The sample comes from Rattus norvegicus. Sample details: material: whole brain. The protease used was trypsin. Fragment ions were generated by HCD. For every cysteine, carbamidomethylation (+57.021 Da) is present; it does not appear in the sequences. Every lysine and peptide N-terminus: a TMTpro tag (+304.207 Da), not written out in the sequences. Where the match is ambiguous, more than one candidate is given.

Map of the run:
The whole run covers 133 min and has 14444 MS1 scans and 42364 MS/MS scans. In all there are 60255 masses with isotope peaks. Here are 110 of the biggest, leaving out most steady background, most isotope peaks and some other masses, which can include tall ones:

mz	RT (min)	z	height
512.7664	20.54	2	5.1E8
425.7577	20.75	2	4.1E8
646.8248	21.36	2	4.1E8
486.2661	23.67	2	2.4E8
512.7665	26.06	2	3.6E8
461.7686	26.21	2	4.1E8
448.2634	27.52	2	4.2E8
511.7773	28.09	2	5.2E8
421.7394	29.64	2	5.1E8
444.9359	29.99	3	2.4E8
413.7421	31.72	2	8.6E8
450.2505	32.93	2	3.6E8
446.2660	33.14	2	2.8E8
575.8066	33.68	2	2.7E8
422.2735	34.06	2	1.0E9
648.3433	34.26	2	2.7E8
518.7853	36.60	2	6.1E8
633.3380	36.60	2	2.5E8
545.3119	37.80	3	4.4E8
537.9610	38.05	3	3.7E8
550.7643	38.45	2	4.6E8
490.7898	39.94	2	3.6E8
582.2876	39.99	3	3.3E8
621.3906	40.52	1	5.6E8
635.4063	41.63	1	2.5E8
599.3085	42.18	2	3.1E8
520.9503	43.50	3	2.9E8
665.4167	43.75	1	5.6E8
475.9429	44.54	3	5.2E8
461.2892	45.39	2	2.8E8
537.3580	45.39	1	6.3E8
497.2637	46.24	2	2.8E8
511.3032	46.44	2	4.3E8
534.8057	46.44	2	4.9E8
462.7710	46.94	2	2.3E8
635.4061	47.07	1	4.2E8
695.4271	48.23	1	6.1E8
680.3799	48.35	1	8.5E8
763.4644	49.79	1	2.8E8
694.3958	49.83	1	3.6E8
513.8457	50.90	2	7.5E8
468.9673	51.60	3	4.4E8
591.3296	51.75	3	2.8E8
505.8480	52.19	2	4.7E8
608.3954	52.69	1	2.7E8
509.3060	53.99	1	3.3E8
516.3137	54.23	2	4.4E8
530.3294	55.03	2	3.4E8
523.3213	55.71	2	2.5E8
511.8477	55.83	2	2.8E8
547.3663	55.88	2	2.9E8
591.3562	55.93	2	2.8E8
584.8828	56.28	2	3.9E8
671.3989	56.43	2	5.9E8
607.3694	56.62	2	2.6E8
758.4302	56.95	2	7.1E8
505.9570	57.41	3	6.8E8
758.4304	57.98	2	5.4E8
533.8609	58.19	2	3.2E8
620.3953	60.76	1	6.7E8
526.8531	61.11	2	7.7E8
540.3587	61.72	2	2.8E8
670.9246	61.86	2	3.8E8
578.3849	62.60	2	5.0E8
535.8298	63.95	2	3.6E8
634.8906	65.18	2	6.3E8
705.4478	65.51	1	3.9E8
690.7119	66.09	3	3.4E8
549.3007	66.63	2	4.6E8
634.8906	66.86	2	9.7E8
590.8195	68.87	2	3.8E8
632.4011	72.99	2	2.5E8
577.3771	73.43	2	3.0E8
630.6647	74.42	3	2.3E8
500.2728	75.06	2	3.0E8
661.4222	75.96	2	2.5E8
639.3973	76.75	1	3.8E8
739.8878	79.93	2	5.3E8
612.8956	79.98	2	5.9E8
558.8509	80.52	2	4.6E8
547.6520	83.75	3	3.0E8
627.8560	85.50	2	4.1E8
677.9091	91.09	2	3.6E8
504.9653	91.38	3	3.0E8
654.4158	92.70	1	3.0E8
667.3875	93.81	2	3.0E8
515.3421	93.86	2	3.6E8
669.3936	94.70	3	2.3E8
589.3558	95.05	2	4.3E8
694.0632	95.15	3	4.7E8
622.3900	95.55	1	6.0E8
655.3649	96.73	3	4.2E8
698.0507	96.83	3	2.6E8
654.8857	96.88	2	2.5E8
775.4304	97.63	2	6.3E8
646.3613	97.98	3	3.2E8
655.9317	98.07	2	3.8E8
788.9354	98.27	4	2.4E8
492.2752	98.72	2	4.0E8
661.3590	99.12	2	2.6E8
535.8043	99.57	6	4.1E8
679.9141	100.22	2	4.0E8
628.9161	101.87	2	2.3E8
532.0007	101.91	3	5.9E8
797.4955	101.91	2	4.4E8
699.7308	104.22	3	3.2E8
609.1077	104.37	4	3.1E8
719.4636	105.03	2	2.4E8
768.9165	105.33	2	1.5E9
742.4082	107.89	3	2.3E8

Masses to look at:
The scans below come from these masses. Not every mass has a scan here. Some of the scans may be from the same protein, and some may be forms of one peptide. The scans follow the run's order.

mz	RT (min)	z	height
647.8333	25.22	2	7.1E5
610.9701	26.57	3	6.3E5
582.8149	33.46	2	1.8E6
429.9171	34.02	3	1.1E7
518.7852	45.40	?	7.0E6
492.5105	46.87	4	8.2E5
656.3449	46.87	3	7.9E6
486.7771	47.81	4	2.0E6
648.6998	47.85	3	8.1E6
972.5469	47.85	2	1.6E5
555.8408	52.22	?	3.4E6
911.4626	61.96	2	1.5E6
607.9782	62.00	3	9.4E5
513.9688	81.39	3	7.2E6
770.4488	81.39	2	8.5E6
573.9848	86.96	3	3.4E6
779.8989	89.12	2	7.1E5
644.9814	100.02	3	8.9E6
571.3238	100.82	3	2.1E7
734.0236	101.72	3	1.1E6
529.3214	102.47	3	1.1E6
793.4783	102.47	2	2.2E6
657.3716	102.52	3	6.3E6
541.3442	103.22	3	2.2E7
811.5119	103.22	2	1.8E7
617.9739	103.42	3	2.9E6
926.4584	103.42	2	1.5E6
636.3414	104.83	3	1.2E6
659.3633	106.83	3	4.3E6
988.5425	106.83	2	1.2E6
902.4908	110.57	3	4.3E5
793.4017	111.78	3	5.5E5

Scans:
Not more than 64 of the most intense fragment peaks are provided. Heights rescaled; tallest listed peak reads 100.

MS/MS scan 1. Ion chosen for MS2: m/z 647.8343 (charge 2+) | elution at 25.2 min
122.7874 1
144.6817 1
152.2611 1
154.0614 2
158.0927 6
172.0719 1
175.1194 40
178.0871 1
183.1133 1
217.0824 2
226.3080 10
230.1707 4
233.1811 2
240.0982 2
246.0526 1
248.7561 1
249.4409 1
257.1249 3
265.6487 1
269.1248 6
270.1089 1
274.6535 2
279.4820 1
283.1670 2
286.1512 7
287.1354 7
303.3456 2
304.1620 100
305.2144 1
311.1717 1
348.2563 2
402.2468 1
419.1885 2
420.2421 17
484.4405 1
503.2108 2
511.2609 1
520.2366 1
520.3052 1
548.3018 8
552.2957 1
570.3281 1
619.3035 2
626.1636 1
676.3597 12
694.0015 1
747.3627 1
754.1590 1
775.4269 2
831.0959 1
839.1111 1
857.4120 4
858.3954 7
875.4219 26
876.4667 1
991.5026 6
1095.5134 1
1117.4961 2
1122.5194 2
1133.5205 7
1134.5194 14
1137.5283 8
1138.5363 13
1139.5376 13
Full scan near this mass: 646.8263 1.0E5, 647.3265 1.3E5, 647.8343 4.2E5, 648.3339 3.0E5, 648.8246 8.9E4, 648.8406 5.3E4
Peptide call: DQQVTDER (0.99)
From: TBC1 domain family, member 16 (Tbc1d16, M0R716)
What each peak is:
304.1620,y2
175.1194,y1
875.4219,y7
420.2421,b1
676.3597,b3
548.3018,b2
287.1354,y2-17
286.1512,y2-18
858.3954,y7-17
991.5026,b6
158.0927,y1-17
857.4120,y7-18
257.1249,int QQ
217.0824,int TD
775.4269,b4
619.3035,y5
419.1885,y3
503.2108,y4-17
520.2366,y4
747.3627,y6
305.2144,cleaved tag
520.3052,a2

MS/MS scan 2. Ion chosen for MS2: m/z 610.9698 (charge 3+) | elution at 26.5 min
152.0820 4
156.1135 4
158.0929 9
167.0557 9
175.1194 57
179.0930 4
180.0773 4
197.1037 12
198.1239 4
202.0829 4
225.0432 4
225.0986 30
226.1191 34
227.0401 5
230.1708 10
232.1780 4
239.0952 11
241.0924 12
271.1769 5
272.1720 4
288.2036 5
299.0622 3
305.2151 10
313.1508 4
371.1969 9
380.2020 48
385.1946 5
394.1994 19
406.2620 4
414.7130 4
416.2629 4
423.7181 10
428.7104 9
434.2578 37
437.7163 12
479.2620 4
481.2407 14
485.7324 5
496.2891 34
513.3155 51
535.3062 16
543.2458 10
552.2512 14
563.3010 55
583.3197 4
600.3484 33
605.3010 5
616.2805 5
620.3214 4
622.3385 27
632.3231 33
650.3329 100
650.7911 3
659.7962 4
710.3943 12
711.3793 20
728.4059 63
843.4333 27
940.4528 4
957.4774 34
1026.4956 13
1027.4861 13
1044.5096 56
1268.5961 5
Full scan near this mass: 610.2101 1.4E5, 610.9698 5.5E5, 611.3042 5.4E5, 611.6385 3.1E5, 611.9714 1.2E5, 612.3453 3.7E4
Peptide call: EESHSNDQSPQIR (0.99)
From: Echinoderm microtubule-associated protein-like 4 (Eml4, A0A0G2K2Z0)
What each peak is:
650.3329,b3
728.4059,y6
175.1194,y1
1044.5096,y9
563.3010,b2
513.3155,y4
434.2578,b1
226.1191,int PQ
957.4774,y8
496.2891,y4-17
632.3231,b3-18
600.3484,y5
225.0986,int SH
622.3385,a3
843.4333,y7
711.3793,y6-17
394.1994,b4^2
535.3062,a2
552.2512,b7^2
1026.4956,y9-18
1027.4861,y9-17
710.3943,y6-18
437.7163,b5^2
197.1037,int SH-28
543.2458,b7-18^2
305.2151,cleaved tag
428.7104,b5-18^2
158.0929,y1-17
485.7324,b6-18^2
271.1769,y2-17
288.2036,y2
1268.5961,y11
616.2805,b8^2
385.1946,b4-18^2
659.7962,b9^2
202.0829,int SN
583.3197,y5-17
406.2620,a1
416.2629,y3
313.1508,int QSP
198.1239,int PQ-28
940.4528,y8-17
650.7911,b9-18^2

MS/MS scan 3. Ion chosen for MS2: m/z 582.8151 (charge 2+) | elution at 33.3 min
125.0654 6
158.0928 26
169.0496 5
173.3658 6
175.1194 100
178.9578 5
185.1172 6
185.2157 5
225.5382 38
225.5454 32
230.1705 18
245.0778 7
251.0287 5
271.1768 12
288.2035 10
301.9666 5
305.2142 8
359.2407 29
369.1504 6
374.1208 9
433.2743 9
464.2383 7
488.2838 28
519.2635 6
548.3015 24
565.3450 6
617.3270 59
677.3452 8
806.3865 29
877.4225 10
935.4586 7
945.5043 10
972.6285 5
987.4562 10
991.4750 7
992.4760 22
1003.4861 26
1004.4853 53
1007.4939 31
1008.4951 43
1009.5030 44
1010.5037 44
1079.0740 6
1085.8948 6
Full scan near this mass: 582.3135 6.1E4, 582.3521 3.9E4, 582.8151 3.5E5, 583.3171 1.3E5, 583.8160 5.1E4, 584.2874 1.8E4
Peptide call: QDEEALR (0.99)
From: TBC1 domain family, member 16 (Tbc1d16, M0R716)
What each peak is:
175.1194,y1
617.3270,y5
806.3865,b4
359.2407,y3
488.2838,y4
158.0928,y1-17
548.3015,b2
271.1768,y2-17
877.4225,b5
288.2035,y2
374.1208,int DEE
433.2743,b1
305.2142,cleaved tag
677.3452,b3
245.0778,int DE

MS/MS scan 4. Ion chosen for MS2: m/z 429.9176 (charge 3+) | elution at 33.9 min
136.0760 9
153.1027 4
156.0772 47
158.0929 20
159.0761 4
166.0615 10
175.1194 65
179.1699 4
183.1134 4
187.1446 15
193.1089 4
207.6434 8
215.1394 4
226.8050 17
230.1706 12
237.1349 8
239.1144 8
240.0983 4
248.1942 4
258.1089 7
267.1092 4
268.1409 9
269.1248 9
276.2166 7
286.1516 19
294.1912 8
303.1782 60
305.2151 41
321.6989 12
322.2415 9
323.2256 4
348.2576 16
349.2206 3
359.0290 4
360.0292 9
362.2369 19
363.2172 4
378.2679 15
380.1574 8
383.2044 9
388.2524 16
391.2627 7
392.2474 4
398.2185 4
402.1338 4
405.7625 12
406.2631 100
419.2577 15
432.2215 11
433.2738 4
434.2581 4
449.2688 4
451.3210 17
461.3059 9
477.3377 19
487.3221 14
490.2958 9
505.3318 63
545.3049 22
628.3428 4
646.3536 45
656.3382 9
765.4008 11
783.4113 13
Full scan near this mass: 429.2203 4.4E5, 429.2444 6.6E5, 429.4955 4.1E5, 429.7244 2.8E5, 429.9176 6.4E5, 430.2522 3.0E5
Peptide call: TVHTLEQR (0.99)
From: HECT domain E3 ubiquitin protein ligase 4 (Hectd4, A0A8I5ZZM0)
What each peak is:
406.2631,b1
175.1194,y1
505.3318,b2
303.1782,y2
646.3536,y5
305.2151,cleaved tag
545.3049,y4
158.0929,y1-17
286.1516,y2-17
477.3377,a2
187.1446,int TL-28
378.2679,a1
487.3221,b2-18
783.4113,y6
321.6989,b3^2
432.2215,y3
765.4008,y6-18
383.2044,y6-18^2
239.1144,int HT
237.1349,int VH
258.1089,int EQ
363.2172,b4-18^2
240.0983,int EQ-18
628.3428,y5-18
215.1394,int TL

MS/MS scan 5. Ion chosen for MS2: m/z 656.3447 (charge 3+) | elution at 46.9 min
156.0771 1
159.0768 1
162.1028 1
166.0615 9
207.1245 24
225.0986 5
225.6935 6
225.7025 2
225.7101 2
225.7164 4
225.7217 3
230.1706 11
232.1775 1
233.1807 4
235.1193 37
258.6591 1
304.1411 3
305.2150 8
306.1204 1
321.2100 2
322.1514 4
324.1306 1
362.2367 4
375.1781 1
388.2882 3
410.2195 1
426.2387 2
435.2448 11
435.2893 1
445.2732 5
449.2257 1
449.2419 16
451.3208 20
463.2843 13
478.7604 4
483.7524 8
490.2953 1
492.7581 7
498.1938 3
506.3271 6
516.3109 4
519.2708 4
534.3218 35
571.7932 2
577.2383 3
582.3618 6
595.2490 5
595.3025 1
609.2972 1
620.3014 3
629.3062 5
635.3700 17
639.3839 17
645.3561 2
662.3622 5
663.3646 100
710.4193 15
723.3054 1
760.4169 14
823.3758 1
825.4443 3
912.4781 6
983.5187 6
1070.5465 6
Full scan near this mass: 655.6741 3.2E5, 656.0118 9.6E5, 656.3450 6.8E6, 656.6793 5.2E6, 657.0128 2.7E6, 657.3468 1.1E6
Peptide call: GTAEPHSASDAGMK (0.99)
From: Lysophosphatidylserine lipase ABHD12 (Abhd12, Q6AYT7)
What each peak is:
663.3646,b4
235.1193,int PH
534.3218,b3
207.1245,int PH-28
451.3208,y1
639.3839,y3
635.3700,a4
449.2419,b6^2
710.4193,y4
760.4169,b5
463.2843,b2
305.2150,cleaved tag
483.7524,b7-18^2
492.7581,b7^2
582.3618,y2
506.3271,a3
983.5187,y7
912.4781,y6
1070.5465,y8
595.2490,int PHSASD
225.0986,int HS
629.3062,b10^2
445.2732,b2-18
362.2367,b1
322.1514,int PHS
519.2708,b8-18^2
516.3109,b3-18
620.3014,b10-18^2
825.4443,y5
304.1411,int PHS-18
645.3561,b4-18
571.7932,b9^2
159.0768,int SA
595.3025,y9-18^2
435.2893,a2

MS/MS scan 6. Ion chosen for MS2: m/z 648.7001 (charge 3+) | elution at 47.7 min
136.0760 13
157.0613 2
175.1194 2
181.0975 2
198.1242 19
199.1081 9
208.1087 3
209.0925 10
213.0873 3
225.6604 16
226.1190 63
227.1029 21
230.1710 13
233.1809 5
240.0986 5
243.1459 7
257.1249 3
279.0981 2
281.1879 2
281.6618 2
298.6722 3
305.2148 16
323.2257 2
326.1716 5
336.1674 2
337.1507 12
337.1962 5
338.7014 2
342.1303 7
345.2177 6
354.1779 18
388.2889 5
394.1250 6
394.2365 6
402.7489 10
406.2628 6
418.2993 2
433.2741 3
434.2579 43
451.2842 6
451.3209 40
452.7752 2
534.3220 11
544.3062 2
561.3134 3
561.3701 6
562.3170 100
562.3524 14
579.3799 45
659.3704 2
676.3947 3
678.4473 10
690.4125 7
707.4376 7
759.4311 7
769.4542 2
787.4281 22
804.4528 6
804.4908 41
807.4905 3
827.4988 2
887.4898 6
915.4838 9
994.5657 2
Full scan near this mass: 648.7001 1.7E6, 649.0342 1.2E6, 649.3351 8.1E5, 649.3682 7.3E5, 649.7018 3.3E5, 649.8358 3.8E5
Peptide call: EQPQQPQPQQK (0.99)
From: RCG50655 (Tfcp2, A6KCK2)
What each peak is:
562.3170,b2
226.1190,int QP
579.3799,y2
434.2579,b1
804.4908,y4
451.3209,y1
787.4281,b4
198.1242,int QP-28
354.1779,int QPQ
305.2148,cleaved tag
562.3524,y2-17
534.3220,a2
402.7489,y4^2
915.4838,b5
707.4376,y3
759.4311,a4
690.4125,y3-17
887.4898,a5
394.2365,y4-17^2
561.3701,y2-18
406.2628,a1
257.1249,int QQ
659.3704,b3
544.3062,b2-18

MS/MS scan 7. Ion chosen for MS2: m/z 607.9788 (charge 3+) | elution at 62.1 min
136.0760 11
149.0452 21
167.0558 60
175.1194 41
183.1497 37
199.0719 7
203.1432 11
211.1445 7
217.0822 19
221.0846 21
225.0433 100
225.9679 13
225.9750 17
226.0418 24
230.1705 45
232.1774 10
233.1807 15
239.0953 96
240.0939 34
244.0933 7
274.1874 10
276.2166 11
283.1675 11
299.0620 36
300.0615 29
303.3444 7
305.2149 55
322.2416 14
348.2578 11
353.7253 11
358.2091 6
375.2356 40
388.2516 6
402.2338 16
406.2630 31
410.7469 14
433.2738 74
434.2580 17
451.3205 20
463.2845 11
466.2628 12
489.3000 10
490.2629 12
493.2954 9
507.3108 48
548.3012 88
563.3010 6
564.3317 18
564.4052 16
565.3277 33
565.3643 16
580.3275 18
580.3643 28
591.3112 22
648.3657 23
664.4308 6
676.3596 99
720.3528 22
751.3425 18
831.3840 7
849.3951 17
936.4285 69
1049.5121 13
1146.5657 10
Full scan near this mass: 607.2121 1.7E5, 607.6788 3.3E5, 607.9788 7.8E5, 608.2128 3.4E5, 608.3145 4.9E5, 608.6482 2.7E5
Peptide call: QDQPLSEETDTVR (0.99)
From: RCG19966 (Tspyl4, F7EPM0)
What each peak is:
676.3596,b3
548.3012,b2
433.2738,b1
936.4285,y8
305.2149,cleaved tag
175.1194,y1
375.2356,y3
648.3657,a3
720.3528,y6
591.3112,y5
849.3951,y7
1049.5121,y9
490.2629,y4
274.1874,y2
1146.5657,y10
831.3840,y7-18
358.2091,y3-17

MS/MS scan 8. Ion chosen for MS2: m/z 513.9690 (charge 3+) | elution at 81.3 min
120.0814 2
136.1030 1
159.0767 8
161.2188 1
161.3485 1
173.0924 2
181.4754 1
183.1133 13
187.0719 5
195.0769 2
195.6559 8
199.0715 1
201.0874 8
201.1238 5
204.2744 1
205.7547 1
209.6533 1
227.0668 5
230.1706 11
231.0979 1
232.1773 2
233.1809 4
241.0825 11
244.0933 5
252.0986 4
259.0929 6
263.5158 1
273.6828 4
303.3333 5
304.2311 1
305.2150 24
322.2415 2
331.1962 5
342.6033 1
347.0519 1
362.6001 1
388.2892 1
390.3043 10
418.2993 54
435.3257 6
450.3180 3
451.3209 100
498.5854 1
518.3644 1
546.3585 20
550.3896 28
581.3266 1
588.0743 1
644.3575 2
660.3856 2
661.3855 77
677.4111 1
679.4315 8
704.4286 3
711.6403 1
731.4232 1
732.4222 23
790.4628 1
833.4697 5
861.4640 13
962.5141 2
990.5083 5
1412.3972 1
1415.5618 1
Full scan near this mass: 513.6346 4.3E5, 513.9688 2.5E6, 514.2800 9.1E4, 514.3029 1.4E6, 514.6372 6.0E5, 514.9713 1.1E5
Peptide call: LQDAEEVK (0.99)
From: Kinesin heavy chain isoform 5C (Kif5c, P56536)
What each peak is:
451.3209,y1
661.3855,b3
418.2993,b1
550.3896,y2
305.2150,cleaved tag
732.4222,b4
546.3585,b2
861.4640,b5
241.0825,int EE-18
390.3043,a1
679.4315,y3
201.0874,int AE
159.0767,int DA-28
259.0929,int EE
990.5083,b6
244.0933,int QD
187.0719,int DA
833.4697,a5
704.4286,a4
173.0924,int AE-28
644.3575,b3-17
962.5141,a6
790.4628,y4-18
231.0979,int EE-28
518.3644,a2

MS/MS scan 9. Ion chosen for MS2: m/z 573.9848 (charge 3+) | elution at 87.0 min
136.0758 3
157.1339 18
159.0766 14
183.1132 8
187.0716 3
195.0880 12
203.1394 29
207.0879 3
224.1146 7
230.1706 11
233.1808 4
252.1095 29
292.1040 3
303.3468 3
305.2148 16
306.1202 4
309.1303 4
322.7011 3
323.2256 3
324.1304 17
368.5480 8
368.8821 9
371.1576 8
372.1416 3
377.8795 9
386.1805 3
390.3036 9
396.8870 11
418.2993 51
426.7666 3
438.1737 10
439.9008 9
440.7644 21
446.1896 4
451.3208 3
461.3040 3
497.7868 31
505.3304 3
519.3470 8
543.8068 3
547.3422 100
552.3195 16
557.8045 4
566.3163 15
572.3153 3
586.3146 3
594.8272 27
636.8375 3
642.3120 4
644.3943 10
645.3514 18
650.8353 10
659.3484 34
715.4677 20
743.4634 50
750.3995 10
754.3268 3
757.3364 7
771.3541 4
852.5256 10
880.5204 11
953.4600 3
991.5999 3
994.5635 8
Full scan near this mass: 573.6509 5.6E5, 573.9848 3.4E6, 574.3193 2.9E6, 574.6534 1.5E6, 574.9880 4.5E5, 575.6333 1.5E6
Peptide call: LEPVHNHGELSAI (0.99)
From: ATP-dependent 6-phosphofructokinase, platelet type (Pfkp, P47860)
What each peak is:
547.3422,b2
418.2993,b1
743.4634,b4
659.3484,b9^2
497.7868,b6^2
203.1394,y2
252.1095,int HN
594.8272,b8^2
440.7644,b5^2
715.4677,a4
324.1304,int HGE
305.2148,cleaved tag
566.3163,b7^2
159.0766,int SA
195.0880,int HG
880.5204,b5
750.3995,b11-18^2
644.3943,b3
852.5256,a5
438.1737,int NHGE
650.8353,b9-17^2
390.3036,a1
994.5635,b6
519.3470,a2
224.1146,int HN-28
309.1303,int NHG
306.1202,int HGE-18
446.1896,int HNHG
557.8045,b7-17^2
642.3120,int PVHNHG
187.0716,int GE
586.3146,b8-17^2

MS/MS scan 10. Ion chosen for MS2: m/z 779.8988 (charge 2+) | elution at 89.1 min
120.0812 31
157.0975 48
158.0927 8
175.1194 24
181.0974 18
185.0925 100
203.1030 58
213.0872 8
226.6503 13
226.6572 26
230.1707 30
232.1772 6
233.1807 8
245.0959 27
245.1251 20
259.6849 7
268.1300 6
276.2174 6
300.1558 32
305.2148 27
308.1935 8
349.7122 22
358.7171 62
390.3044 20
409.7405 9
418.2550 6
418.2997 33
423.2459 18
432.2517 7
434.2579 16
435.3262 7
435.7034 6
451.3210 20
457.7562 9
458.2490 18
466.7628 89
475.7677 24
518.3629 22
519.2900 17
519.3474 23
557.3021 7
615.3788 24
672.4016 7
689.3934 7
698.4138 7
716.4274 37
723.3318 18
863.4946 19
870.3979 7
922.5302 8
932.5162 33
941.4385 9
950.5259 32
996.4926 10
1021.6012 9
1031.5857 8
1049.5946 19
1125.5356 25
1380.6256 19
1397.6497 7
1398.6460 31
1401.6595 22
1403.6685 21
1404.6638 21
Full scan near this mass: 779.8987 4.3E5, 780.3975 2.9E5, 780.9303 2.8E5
Peptide call: EECFAVGSLSR (0.90)
From: Sec1 family domain containing 2 (Scfd2, Q5U2R9)
What each peak is:
120.0812,imm. F
305.2148,cleaved tag
1125.5356,y10
175.1194,y1
245.1251,y2-17
723.3318,b3
519.2900,y5
434.2579,b1
996.4926,y9
941.4385,b5
158.0927,y1-17
870.3979,b4
689.3934,y7

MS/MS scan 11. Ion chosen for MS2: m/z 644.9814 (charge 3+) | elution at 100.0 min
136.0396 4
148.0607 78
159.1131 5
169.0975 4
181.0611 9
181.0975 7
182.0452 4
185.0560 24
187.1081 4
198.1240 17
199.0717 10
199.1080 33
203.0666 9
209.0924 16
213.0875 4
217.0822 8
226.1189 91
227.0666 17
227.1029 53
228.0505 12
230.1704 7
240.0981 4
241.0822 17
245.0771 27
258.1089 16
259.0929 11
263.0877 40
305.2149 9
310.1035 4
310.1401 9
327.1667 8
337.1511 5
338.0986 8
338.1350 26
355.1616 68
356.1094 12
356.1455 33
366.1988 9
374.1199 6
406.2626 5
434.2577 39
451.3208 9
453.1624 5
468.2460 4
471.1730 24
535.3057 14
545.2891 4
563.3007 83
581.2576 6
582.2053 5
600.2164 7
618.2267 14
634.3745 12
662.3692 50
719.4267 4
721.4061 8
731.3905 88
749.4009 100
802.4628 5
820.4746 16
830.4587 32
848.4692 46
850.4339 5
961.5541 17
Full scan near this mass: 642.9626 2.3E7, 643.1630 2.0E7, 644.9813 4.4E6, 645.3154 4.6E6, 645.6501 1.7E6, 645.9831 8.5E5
Peptide call: EEVSVLPQEPEEDE (0.99)
From: Inactive dipeptidyl peptidase 10 (Dpp10, Q6Q629)
What each peak is:
749.4009,b4
226.1189,int PQ
731.3905,b4-18
563.3007,b2
148.0607,y1
355.1616,int PQE
227.1029,int EP
662.3692,b3
848.4692,b5
263.0877,y2
434.2577,b1
356.1455,int EPE
199.1080,int EP-28
830.4587,b5-18
245.0771,y2-18
338.1350,int EPE-18
471.1730,int PEED
198.1240,int PQ-28
241.0822,int EE-18
961.5541,b6
209.0924,int EP-18
820.4746,a5
258.1089,int QE
618.2267,y5
535.3057,a2
634.3745,a3
259.0929,int EE
305.2149,cleaved tag
721.4061,a4
600.2164,y5-18
581.2576,int PQEPE
374.1199,y3-18
159.1131,int VS-28
337.1511,int PQE-18
406.2626,a1
169.0975,int VS-18
240.0981,int QE-18
468.2460,int LPQE
187.1081,int VS
545.2891,b2-18

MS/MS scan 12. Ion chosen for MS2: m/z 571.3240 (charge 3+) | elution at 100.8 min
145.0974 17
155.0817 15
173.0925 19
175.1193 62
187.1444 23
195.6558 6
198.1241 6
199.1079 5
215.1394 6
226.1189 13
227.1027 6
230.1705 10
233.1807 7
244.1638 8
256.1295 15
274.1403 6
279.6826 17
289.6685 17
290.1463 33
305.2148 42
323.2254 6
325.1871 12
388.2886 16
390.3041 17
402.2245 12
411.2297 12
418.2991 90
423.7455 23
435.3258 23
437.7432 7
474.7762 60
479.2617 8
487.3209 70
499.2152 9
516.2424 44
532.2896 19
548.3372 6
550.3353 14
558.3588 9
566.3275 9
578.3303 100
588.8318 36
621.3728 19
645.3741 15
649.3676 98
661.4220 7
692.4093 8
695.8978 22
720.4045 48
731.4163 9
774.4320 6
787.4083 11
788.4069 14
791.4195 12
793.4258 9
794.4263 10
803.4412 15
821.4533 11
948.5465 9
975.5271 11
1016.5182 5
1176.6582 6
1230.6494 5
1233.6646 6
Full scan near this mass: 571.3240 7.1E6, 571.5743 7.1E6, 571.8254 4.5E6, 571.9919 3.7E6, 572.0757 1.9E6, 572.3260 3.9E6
Peptide call: WSAAGGVSSLAFVR (0.90)
From: Thymosin beta-4 (Tmsb4x, A0A8I6AUX5)
What each peak is:
578.3303,b2
649.3676,b3
175.1193,y1
720.4045,b4
305.2148,cleaved tag
621.3728,a3
532.2896,y11^2
256.1295,int VSS-18
550.3353,a2
975.5271,y10-17
692.4093,y6
274.1403,int VSS

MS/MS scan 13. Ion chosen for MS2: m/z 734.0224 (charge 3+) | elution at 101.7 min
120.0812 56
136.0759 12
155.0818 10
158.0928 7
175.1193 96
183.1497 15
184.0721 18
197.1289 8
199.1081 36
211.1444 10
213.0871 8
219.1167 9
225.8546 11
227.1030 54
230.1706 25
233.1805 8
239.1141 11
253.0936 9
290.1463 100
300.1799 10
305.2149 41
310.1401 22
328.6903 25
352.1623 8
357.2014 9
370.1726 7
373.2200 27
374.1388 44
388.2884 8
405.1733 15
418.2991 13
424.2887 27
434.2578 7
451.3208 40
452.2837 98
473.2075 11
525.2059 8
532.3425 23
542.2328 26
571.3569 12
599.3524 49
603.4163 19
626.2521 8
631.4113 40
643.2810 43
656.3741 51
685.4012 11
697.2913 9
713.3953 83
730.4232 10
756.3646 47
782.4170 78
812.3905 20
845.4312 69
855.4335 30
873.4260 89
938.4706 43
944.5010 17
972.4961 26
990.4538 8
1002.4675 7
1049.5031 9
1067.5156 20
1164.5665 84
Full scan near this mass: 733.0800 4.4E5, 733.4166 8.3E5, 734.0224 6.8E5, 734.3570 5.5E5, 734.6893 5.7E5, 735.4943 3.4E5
Peptide call: FFGGCVPEM[+15.9949]VLTHDDR (0.99)
From: Methionine--tRNA ligase, cytoplasmic (Mars1, D3Z941)
What each peak is:
290.1463,y2
452.2837,b1
175.1193,y1
873.4260,b5
1164.5665,y10-64
713.3953,b4
845.4312,a5
120.0812,imm. F
227.1030,int PE
656.3741,b3
599.3524,b2
756.3646,y6
374.1388,int PEM[+15.9949]
938.4706,y8-64
643.2810,y5
305.2149,cleaved tag
199.1081,int PE-28
855.4335,y7
424.2887,a1
972.4961,b6
542.2328,y4
1067.5156,y9-64
944.5010,a6
405.1733,y3
571.3569,a2
239.1141,int TH
473.2075,int VPEM[+15.9949]
685.4012,a4
253.0936,int HD
197.1289,int VP
626.2521,y5-17
525.2059,y4-17
370.1726,y6-17^2
158.0928,y1-17
1002.4675,y8

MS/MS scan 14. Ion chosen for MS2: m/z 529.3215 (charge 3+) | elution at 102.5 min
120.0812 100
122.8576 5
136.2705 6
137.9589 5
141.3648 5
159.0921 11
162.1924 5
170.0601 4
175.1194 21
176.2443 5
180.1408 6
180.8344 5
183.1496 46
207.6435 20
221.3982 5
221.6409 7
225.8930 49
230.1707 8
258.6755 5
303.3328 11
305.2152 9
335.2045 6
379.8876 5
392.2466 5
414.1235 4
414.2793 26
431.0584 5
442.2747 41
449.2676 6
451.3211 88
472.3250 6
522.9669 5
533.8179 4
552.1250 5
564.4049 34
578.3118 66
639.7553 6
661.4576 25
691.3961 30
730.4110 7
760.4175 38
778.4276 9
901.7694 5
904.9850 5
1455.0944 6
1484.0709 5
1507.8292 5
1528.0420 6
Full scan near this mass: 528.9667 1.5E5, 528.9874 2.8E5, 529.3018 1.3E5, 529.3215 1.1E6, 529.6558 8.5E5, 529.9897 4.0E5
Peptide call: SGEISFPIK (0.99)
From: Myocardin related transcription factor B (Mrtfb, A0A8I6GJE3)
What each peak is:
120.0812,imm. F
451.3211,y1
578.3118,b3
760.4175,b5-18
564.4049,y2
691.3961,b4
661.4576,y3
305.2152,cleaved tag
778.4276,b5
449.2676,b2
392.2466,b1

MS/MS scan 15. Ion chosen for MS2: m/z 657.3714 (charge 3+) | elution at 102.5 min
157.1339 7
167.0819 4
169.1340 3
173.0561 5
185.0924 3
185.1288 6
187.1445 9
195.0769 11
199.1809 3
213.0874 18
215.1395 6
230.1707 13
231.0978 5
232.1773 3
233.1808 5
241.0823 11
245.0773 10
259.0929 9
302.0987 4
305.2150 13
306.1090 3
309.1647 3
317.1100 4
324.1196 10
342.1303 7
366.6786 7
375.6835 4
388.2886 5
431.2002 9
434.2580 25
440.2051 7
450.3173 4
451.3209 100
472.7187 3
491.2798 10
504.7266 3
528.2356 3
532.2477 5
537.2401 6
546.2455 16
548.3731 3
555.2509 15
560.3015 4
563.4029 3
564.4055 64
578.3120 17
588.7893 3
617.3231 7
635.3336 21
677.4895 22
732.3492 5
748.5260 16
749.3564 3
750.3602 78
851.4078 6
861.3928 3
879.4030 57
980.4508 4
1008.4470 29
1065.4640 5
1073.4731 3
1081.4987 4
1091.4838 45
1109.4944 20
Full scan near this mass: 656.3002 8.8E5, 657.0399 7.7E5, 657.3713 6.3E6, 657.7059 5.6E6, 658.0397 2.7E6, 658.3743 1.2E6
Peptide call: EGSGDEETLALLK (0.99)
From: HECT domain E3 ubiquitin protein ligase 4 (Hectd4, A0A8I5ZZM0)
What each peak is:
451.3209,y1
750.3602,b5
564.4055,y2
879.4030,b6
1091.4838,b8-18
1008.4470,b7
434.2580,b1
677.4895,y3
635.3336,b4
1109.4944,b8
213.0874,int ET-18
578.3120,b3
748.5260,y4
305.2150,cleaved tag
241.0823,int EE-18
491.2798,b2
245.0773,int DE
259.0929,int EE
187.1445,int TL-28
157.1339,int LA-28
617.3231,b4-18
851.4078,a6
215.1395,int TL
185.1288,int LA
231.0978,int ET
732.3492,b5-18
173.0561,int GD
980.4508,a7
302.0987,int GDE
317.1100,int GSGD
560.3015,b3-18
1081.4987,a8
861.3928,b6-18

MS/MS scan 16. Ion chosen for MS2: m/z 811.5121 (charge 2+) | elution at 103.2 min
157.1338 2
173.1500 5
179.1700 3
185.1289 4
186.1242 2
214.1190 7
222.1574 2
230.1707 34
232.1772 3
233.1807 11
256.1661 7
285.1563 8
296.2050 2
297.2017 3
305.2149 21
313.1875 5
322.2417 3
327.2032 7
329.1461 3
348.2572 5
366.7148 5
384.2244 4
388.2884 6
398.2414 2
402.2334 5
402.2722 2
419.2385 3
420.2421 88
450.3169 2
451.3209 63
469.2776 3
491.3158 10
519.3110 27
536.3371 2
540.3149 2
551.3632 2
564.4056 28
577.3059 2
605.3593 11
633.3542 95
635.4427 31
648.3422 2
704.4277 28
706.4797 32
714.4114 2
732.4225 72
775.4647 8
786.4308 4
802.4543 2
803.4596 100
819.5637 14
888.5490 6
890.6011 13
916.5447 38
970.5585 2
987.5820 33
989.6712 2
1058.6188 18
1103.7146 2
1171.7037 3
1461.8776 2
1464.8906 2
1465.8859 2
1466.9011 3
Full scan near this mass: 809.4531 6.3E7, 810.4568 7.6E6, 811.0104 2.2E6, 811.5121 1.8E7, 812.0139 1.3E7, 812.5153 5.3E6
Peptide call: DVNVAIAAIK (0.99)
From: Tubulin alpha-8 chain (Tuba8, Q6AY56)
What each peak is:
803.4596,b5
633.3542,b3
420.2421,b1
732.4225,b4
451.3209,y1
916.5447,b6
987.5820,b7
706.4797,y4
635.4427,y3
564.4056,y2
704.4277,a4
519.3110,b2
305.2149,cleaved tag
1058.6188,b8
819.5637,y5
890.6011,y6
605.3593,a3
491.3158,a2
775.4647,a5
285.1563,int NVA
214.1190,int VN
256.1661,int AIA
327.2032,int AIAA
888.5490,a6
313.1875,int VNV
384.2244,int VNVA
185.1289,int AI
786.4308,b5-17
1171.7037,b9
398.2414,int NVAI
157.1338,int AI-28
186.1242,int VN-28
989.6712,y7
970.5585,b7-17
714.4114,b4-18
1103.7146,y8

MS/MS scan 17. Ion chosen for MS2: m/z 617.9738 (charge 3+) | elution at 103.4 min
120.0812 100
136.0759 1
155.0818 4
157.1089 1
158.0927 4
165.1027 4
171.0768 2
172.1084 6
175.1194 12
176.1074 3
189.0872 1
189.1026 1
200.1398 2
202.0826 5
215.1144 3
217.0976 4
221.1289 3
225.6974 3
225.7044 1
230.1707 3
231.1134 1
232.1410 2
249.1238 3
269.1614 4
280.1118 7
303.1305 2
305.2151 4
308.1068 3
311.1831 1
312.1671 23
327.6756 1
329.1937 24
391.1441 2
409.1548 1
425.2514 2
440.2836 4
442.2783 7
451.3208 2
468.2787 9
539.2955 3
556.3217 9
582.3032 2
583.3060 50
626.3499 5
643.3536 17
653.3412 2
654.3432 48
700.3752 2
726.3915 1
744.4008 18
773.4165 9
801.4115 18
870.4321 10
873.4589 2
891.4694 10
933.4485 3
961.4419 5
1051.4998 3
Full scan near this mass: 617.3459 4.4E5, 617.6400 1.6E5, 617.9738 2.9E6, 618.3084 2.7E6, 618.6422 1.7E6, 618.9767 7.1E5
Peptide call: YDAFCFTSNLPGR (0.99)
From: Hyaluronan and proteoglycan link protein 4 (Hapln4, A0ABK0LGA2)
What each peak is:
120.0812,imm. F
583.3060,b2
654.3432,b3
329.1937,y3
312.1671,y3-17
744.4008,y7
801.4115,b4
643.3536,y6
175.1194,y1
891.4694,y8
773.4165,a4
556.3217,y5
468.2787,b1
280.1118,int FC-28
442.2783,y4
626.3499,a3
961.4419,b5
202.0826,int SN
155.0818,int PG
158.0927,y1-17
165.1027,y3^2
305.2151,cleaved tag
440.2836,a1
221.1289,int FT-28
308.1068,int FC
539.2955,y5-17
249.1238,int FT
933.4485,a5
1051.4998,y9
215.1144,y2-17
873.4589,y8-18
171.0768,int TS-18
425.2514,y4-17
303.1305,int TSN
232.1410,y2
391.1441,int CFT-18
189.0872,int TS
136.0759,imm. Y
311.1831,y3-18
409.1548,int CFT
157.1089,y1-18
726.3915,y7-18
231.1134,int FT-18

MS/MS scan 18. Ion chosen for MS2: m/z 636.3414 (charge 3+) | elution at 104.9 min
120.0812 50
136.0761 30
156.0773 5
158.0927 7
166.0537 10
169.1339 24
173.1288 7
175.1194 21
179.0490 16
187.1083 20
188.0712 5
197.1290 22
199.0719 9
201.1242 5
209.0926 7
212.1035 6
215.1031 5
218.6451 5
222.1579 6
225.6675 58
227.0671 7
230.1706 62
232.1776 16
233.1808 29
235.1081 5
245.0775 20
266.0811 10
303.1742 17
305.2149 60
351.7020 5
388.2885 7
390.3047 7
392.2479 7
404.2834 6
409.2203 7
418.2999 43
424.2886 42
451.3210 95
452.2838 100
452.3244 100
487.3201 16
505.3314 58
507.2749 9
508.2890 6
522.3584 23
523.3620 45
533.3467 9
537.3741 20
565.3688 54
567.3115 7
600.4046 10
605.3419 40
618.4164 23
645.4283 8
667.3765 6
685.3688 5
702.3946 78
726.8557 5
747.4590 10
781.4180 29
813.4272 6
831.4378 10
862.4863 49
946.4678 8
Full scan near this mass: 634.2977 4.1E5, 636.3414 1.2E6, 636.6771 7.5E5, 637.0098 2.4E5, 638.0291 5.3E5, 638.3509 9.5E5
Peptide call: ISIEDVDEPPVFSR (0.99)
From: Cadherin 10 (Cdh10, F1LR98)
What each peak is:
702.3946,y6
305.2149,cleaved tag
505.3314,b2
120.0812,imm. F
862.4863,b5
418.2999,b1
605.3419,y5
618.4164,b3
175.1194,y1
303.1742,y5^2
487.3201,b2-18
600.4046,b3-18
747.4590,b4
831.4378,y7
946.4678,y8
409.2203,y3
158.0927,y1-17
390.3047,a1
508.2890,y4
813.4272,y7-18
685.3688,y6-17
351.7020,y6^2

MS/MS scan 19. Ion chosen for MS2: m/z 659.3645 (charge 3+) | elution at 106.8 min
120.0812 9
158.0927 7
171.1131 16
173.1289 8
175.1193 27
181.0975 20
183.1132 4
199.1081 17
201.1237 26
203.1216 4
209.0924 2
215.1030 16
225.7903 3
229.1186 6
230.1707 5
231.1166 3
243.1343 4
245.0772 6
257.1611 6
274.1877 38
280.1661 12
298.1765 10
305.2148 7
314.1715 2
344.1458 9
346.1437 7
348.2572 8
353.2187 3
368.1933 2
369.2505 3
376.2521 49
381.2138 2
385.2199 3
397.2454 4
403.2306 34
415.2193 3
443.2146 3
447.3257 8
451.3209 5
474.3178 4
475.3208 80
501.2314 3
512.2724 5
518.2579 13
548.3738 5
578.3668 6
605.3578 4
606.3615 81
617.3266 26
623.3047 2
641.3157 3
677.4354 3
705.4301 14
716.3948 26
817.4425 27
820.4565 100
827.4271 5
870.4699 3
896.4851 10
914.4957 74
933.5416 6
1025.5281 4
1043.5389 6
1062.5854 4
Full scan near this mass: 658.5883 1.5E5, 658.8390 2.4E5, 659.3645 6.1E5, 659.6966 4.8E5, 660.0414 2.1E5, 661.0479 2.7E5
Peptide call: AVMVDLEPTVVDEVR (0.99)
From: Tubulin alpha-8 chain (Tuba8, Q6AY56)
What each peak is:
820.4565,b5
606.3615,b3
475.3208,b2
914.4957,y8
376.2521,b1
274.1877,y2
403.2306,y3
175.1193,y1
817.4425,y7
201.1237,int TV
617.3266,y5
716.3948,y6
181.0975,int PT-18
199.1081,int PT
215.1030,int VD
171.1131,int PT-28
705.4301,b4
518.2579,y4
280.1661,int PTV-18
298.1765,int PTV
896.4851,y8-18
344.1458,int VDE
348.2572,a1
173.1289,int TV-28
447.3257,a2
158.0927,y1-17
305.2148,cleaved tag
346.1437,int MVD
229.1186,int DL
245.0772,int DE
578.3668,a3
933.5416,b6
1043.5389,y9
257.1611,y2-17
512.2724,int PTVVD
1025.5281,y9-18
203.1216,int VM-28
243.1343,int LE
1062.5854,b7
397.2454,int PTVV
183.1132,int TV-18
231.1166,int VM
501.2314,y4-17
443.2146,int VVDE
677.4354,a4
385.2199,y3-18
641.3157,int PTVVDE
415.2193,int TVVD
314.1715,int VVD

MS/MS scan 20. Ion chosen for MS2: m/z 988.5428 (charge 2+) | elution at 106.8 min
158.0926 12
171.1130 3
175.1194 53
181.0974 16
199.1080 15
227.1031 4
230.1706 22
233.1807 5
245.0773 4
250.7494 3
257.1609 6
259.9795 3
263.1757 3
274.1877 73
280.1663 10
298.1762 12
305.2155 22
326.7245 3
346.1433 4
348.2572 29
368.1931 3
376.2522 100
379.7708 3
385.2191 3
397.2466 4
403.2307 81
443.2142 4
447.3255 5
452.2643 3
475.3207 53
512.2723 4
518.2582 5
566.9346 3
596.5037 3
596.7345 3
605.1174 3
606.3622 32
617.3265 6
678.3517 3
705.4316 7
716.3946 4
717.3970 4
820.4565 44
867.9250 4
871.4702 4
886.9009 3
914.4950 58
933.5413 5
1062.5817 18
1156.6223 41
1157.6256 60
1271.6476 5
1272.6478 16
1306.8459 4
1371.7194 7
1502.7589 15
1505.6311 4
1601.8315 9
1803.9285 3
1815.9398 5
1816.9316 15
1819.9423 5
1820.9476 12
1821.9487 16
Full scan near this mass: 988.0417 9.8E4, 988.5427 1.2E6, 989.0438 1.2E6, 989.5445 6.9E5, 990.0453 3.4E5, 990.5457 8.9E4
Same neutral mass as scan 19, in a different charge state and at about the same time. Recurring here: that scan's b7, y1, y2, y3, y4, y5, y6 and y8.
Peptide call: AVMVDLEPTVVDEVR (0.99)
From: Tubulin alpha-8 chain (Tuba8, Q6AY56)
What each peak is:
376.2522,b1
403.2307,y3
274.1877,y2
914.4950,y8
175.1194,y1
475.3207,b2
820.4565,b5
1156.6223,y10
606.3622,b3
348.2572,a1
305.2155,cleaved tag
1062.5817,b7
181.0974,int PT-18
199.1080,int PT
158.0926,y1-17
298.1762,int PTV
280.1663,int PTV-18
705.4316,b4
617.3265,y5
257.1609,y2-17
1271.6476,y11
933.5413,b6
518.2582,y4
447.3255,a2
443.2142,int VVDE
346.1433,int MVD
512.2723,int PTVVD
397.2466,int PTVV
245.0773,int DE
716.3946,y6
227.1031,int EP
171.1130,int PT-28
385.2191,y3-18

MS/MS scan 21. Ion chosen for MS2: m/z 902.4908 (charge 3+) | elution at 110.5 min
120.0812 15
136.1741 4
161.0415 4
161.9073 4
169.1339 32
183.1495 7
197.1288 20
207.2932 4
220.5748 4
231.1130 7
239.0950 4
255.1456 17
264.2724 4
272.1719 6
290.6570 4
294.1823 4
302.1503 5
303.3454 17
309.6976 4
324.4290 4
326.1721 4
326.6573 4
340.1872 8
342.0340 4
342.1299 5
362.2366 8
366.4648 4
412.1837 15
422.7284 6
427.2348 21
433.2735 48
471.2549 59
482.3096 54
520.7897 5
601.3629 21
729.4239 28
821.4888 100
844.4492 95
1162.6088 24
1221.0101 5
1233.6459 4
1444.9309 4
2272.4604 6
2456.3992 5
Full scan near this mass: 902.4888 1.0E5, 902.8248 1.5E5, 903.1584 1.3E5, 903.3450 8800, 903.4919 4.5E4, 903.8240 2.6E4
Peptide call: GAPAQDPVFTALAPEDPLEPLPR (0.90)
From: UPF0449 protein C19orf25 homolog (Q6AY72)
What each peak is:
821.4888,y7
844.4492,b6
482.3096,y4
433.2735,b2
169.1339,int PV-28
729.4239,b5
1162.6088,y10
601.3629,b4
197.1288,int PV
255.1456,y2-17
120.0812,imm. F
412.1837,int PAQD
340.1872,int PLE
362.2366,b1
272.1719,y2
342.1299,int PED
1233.6459,y11
326.1721,int DPL

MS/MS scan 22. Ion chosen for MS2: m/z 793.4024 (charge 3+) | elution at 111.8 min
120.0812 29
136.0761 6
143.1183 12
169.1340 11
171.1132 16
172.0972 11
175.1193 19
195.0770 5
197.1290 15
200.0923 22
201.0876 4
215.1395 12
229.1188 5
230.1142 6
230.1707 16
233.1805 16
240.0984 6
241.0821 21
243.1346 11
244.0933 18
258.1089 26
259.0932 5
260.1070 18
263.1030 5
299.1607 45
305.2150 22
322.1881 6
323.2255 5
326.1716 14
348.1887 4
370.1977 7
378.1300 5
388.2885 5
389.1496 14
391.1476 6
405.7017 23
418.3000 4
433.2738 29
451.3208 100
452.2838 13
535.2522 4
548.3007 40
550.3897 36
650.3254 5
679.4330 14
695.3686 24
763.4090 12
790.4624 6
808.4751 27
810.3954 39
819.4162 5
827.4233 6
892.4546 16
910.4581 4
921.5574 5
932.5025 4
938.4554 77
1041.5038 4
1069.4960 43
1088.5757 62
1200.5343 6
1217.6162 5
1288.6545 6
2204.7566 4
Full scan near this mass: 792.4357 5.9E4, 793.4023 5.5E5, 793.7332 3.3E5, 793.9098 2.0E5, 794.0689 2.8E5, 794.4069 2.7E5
Peptide call: QDFDQMMQEIEEVK (0.99)
From: Proton-coupled zinc antiporter SLC30A9, mitochondrial (Slc30a9, A0A8I5ZUD8)
What each peak is:
451.3208,y1
938.4554,b5
1069.4960,b6
548.3007,b2
810.3954,b4
550.3897,y2
120.0812,imm. F
433.2738,b1
808.4751,y4
258.1089,int QE
695.3686,b3
305.2150,cleaved tag
241.0821,int EE-18
260.1070,int QM
244.0933,int DQ
679.4330,y3
389.1496,int MQE
215.1395,int EI-28
243.1346,int EI
1200.5343,b7
240.0984,int QE-18
391.1476,int QMM
230.1142,int QE-28
790.4624,y4-18
229.1188,int EV
259.0932,int EE
921.5574,y5
263.1030,int DF
378.1300,int DFD
910.4581,a5
1041.5038,a6

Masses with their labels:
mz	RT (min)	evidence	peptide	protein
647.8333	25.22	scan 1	DQQVTDER	Tbc1d16
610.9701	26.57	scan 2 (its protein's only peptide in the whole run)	EESHSNDQSPQIR	Eml4 (rests on one peptide)
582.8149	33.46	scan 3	QDEEALR	Tbc1d16
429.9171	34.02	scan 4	TVHTLEQR	Hectd4
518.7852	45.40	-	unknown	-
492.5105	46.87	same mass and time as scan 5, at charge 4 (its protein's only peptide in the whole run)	GTAEPHSASDAGMK	Abhd12 (rests on one peptide)
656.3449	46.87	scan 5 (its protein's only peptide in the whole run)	GTAEPHSASDAGMK	Abhd12 (rests on one peptide)
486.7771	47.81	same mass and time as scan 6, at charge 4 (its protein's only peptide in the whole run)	EQPQQPQPQQK	Tfcp2 (rests on one peptide)
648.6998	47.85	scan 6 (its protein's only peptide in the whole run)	EQPQQPQPQQK	Tfcp2 (rests on one peptide)
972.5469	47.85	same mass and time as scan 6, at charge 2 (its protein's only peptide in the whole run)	EQPQQPQPQQK	Tfcp2 (rests on one peptide)
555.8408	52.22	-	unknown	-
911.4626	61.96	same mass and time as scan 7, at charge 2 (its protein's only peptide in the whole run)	QDQPLSEETDTVR	Tspyl4 (rests on one peptide)
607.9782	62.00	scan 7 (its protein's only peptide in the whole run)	QDQPLSEETDTVR	Tspyl4 (rests on one peptide)
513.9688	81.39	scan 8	LQDAEEVK	Kif5c
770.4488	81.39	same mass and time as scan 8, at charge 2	LQDAEEVK	Kif5c
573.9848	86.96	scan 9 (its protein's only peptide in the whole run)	LEPVHNHGELSAI	Pfkp (rests on one peptide)
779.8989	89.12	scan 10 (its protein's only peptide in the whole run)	EECFAVGSLSR	Scfd2 (rests on one peptide)
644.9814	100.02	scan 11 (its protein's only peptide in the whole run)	EEVSVLPQEPEEDE	Dpp10 (rests on one peptide)
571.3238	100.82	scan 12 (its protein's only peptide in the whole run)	WSAAGGVSSLAFVR	Tmsb4x (rests on one peptide)
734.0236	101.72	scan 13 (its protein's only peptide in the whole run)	FFGGCVPEM[+15.9949]VLTHDDR	Mars1 (rests on one peptide)
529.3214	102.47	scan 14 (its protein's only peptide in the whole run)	SGEISFPIK	Mrtfb (rests on one peptide)
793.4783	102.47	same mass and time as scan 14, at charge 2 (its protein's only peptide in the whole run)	SGEISFPIK	Mrtfb (rests on one peptide)
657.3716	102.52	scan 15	EGSGDEETLALLK	Hectd4
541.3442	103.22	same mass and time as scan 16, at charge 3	DVNVAIAAIK	Tuba8
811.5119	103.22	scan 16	DVNVAIAAIK	Tuba8
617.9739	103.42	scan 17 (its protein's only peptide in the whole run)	YDAFCFTSNLPGR	Hapln4 (rests on one peptide)
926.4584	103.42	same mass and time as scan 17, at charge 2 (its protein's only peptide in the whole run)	YDAFCFTSNLPGR	Hapln4 (rests on one peptide)
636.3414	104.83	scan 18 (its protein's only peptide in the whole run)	ISIEDVDEPPVFSR	Cdh10 (rests on one peptide)
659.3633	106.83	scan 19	AVMVDLEPTVVDEVR	Tuba8
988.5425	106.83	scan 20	AVMVDLEPTVVDEVR	Tuba8
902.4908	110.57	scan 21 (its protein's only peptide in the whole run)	GAPAQDPVFTALAPEDPLEPLPR	UPF0449 protein C19orf25 homolog (Q6AY72) (rests on one peptide)
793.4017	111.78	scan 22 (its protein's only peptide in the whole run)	QDFDQMMQEIEEVK	Slc30a9 (rests on one peptide)

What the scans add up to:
- Scans 1 and 3: 2 peptides of TBC1 domain family, member 16 (Tbc1d16, M0R716). These scans cover residues 89-95 and 361-368 of its 766 residues.
- Scans 4 and 15: 2 peptides of HECT domain E3 ubiquitin protein ligase 4 (Hectd4, A0A8I5ZZM0). These scans cover residues 200-212 and 3273-3280 of its 4506 residues.
- Scans 16, 19 and 20: 2 peptides of Tubulin alpha-8 chain (Tuba8, Q6AY56). These scans cover residues 65-79 and 327-336 of its 449 residues.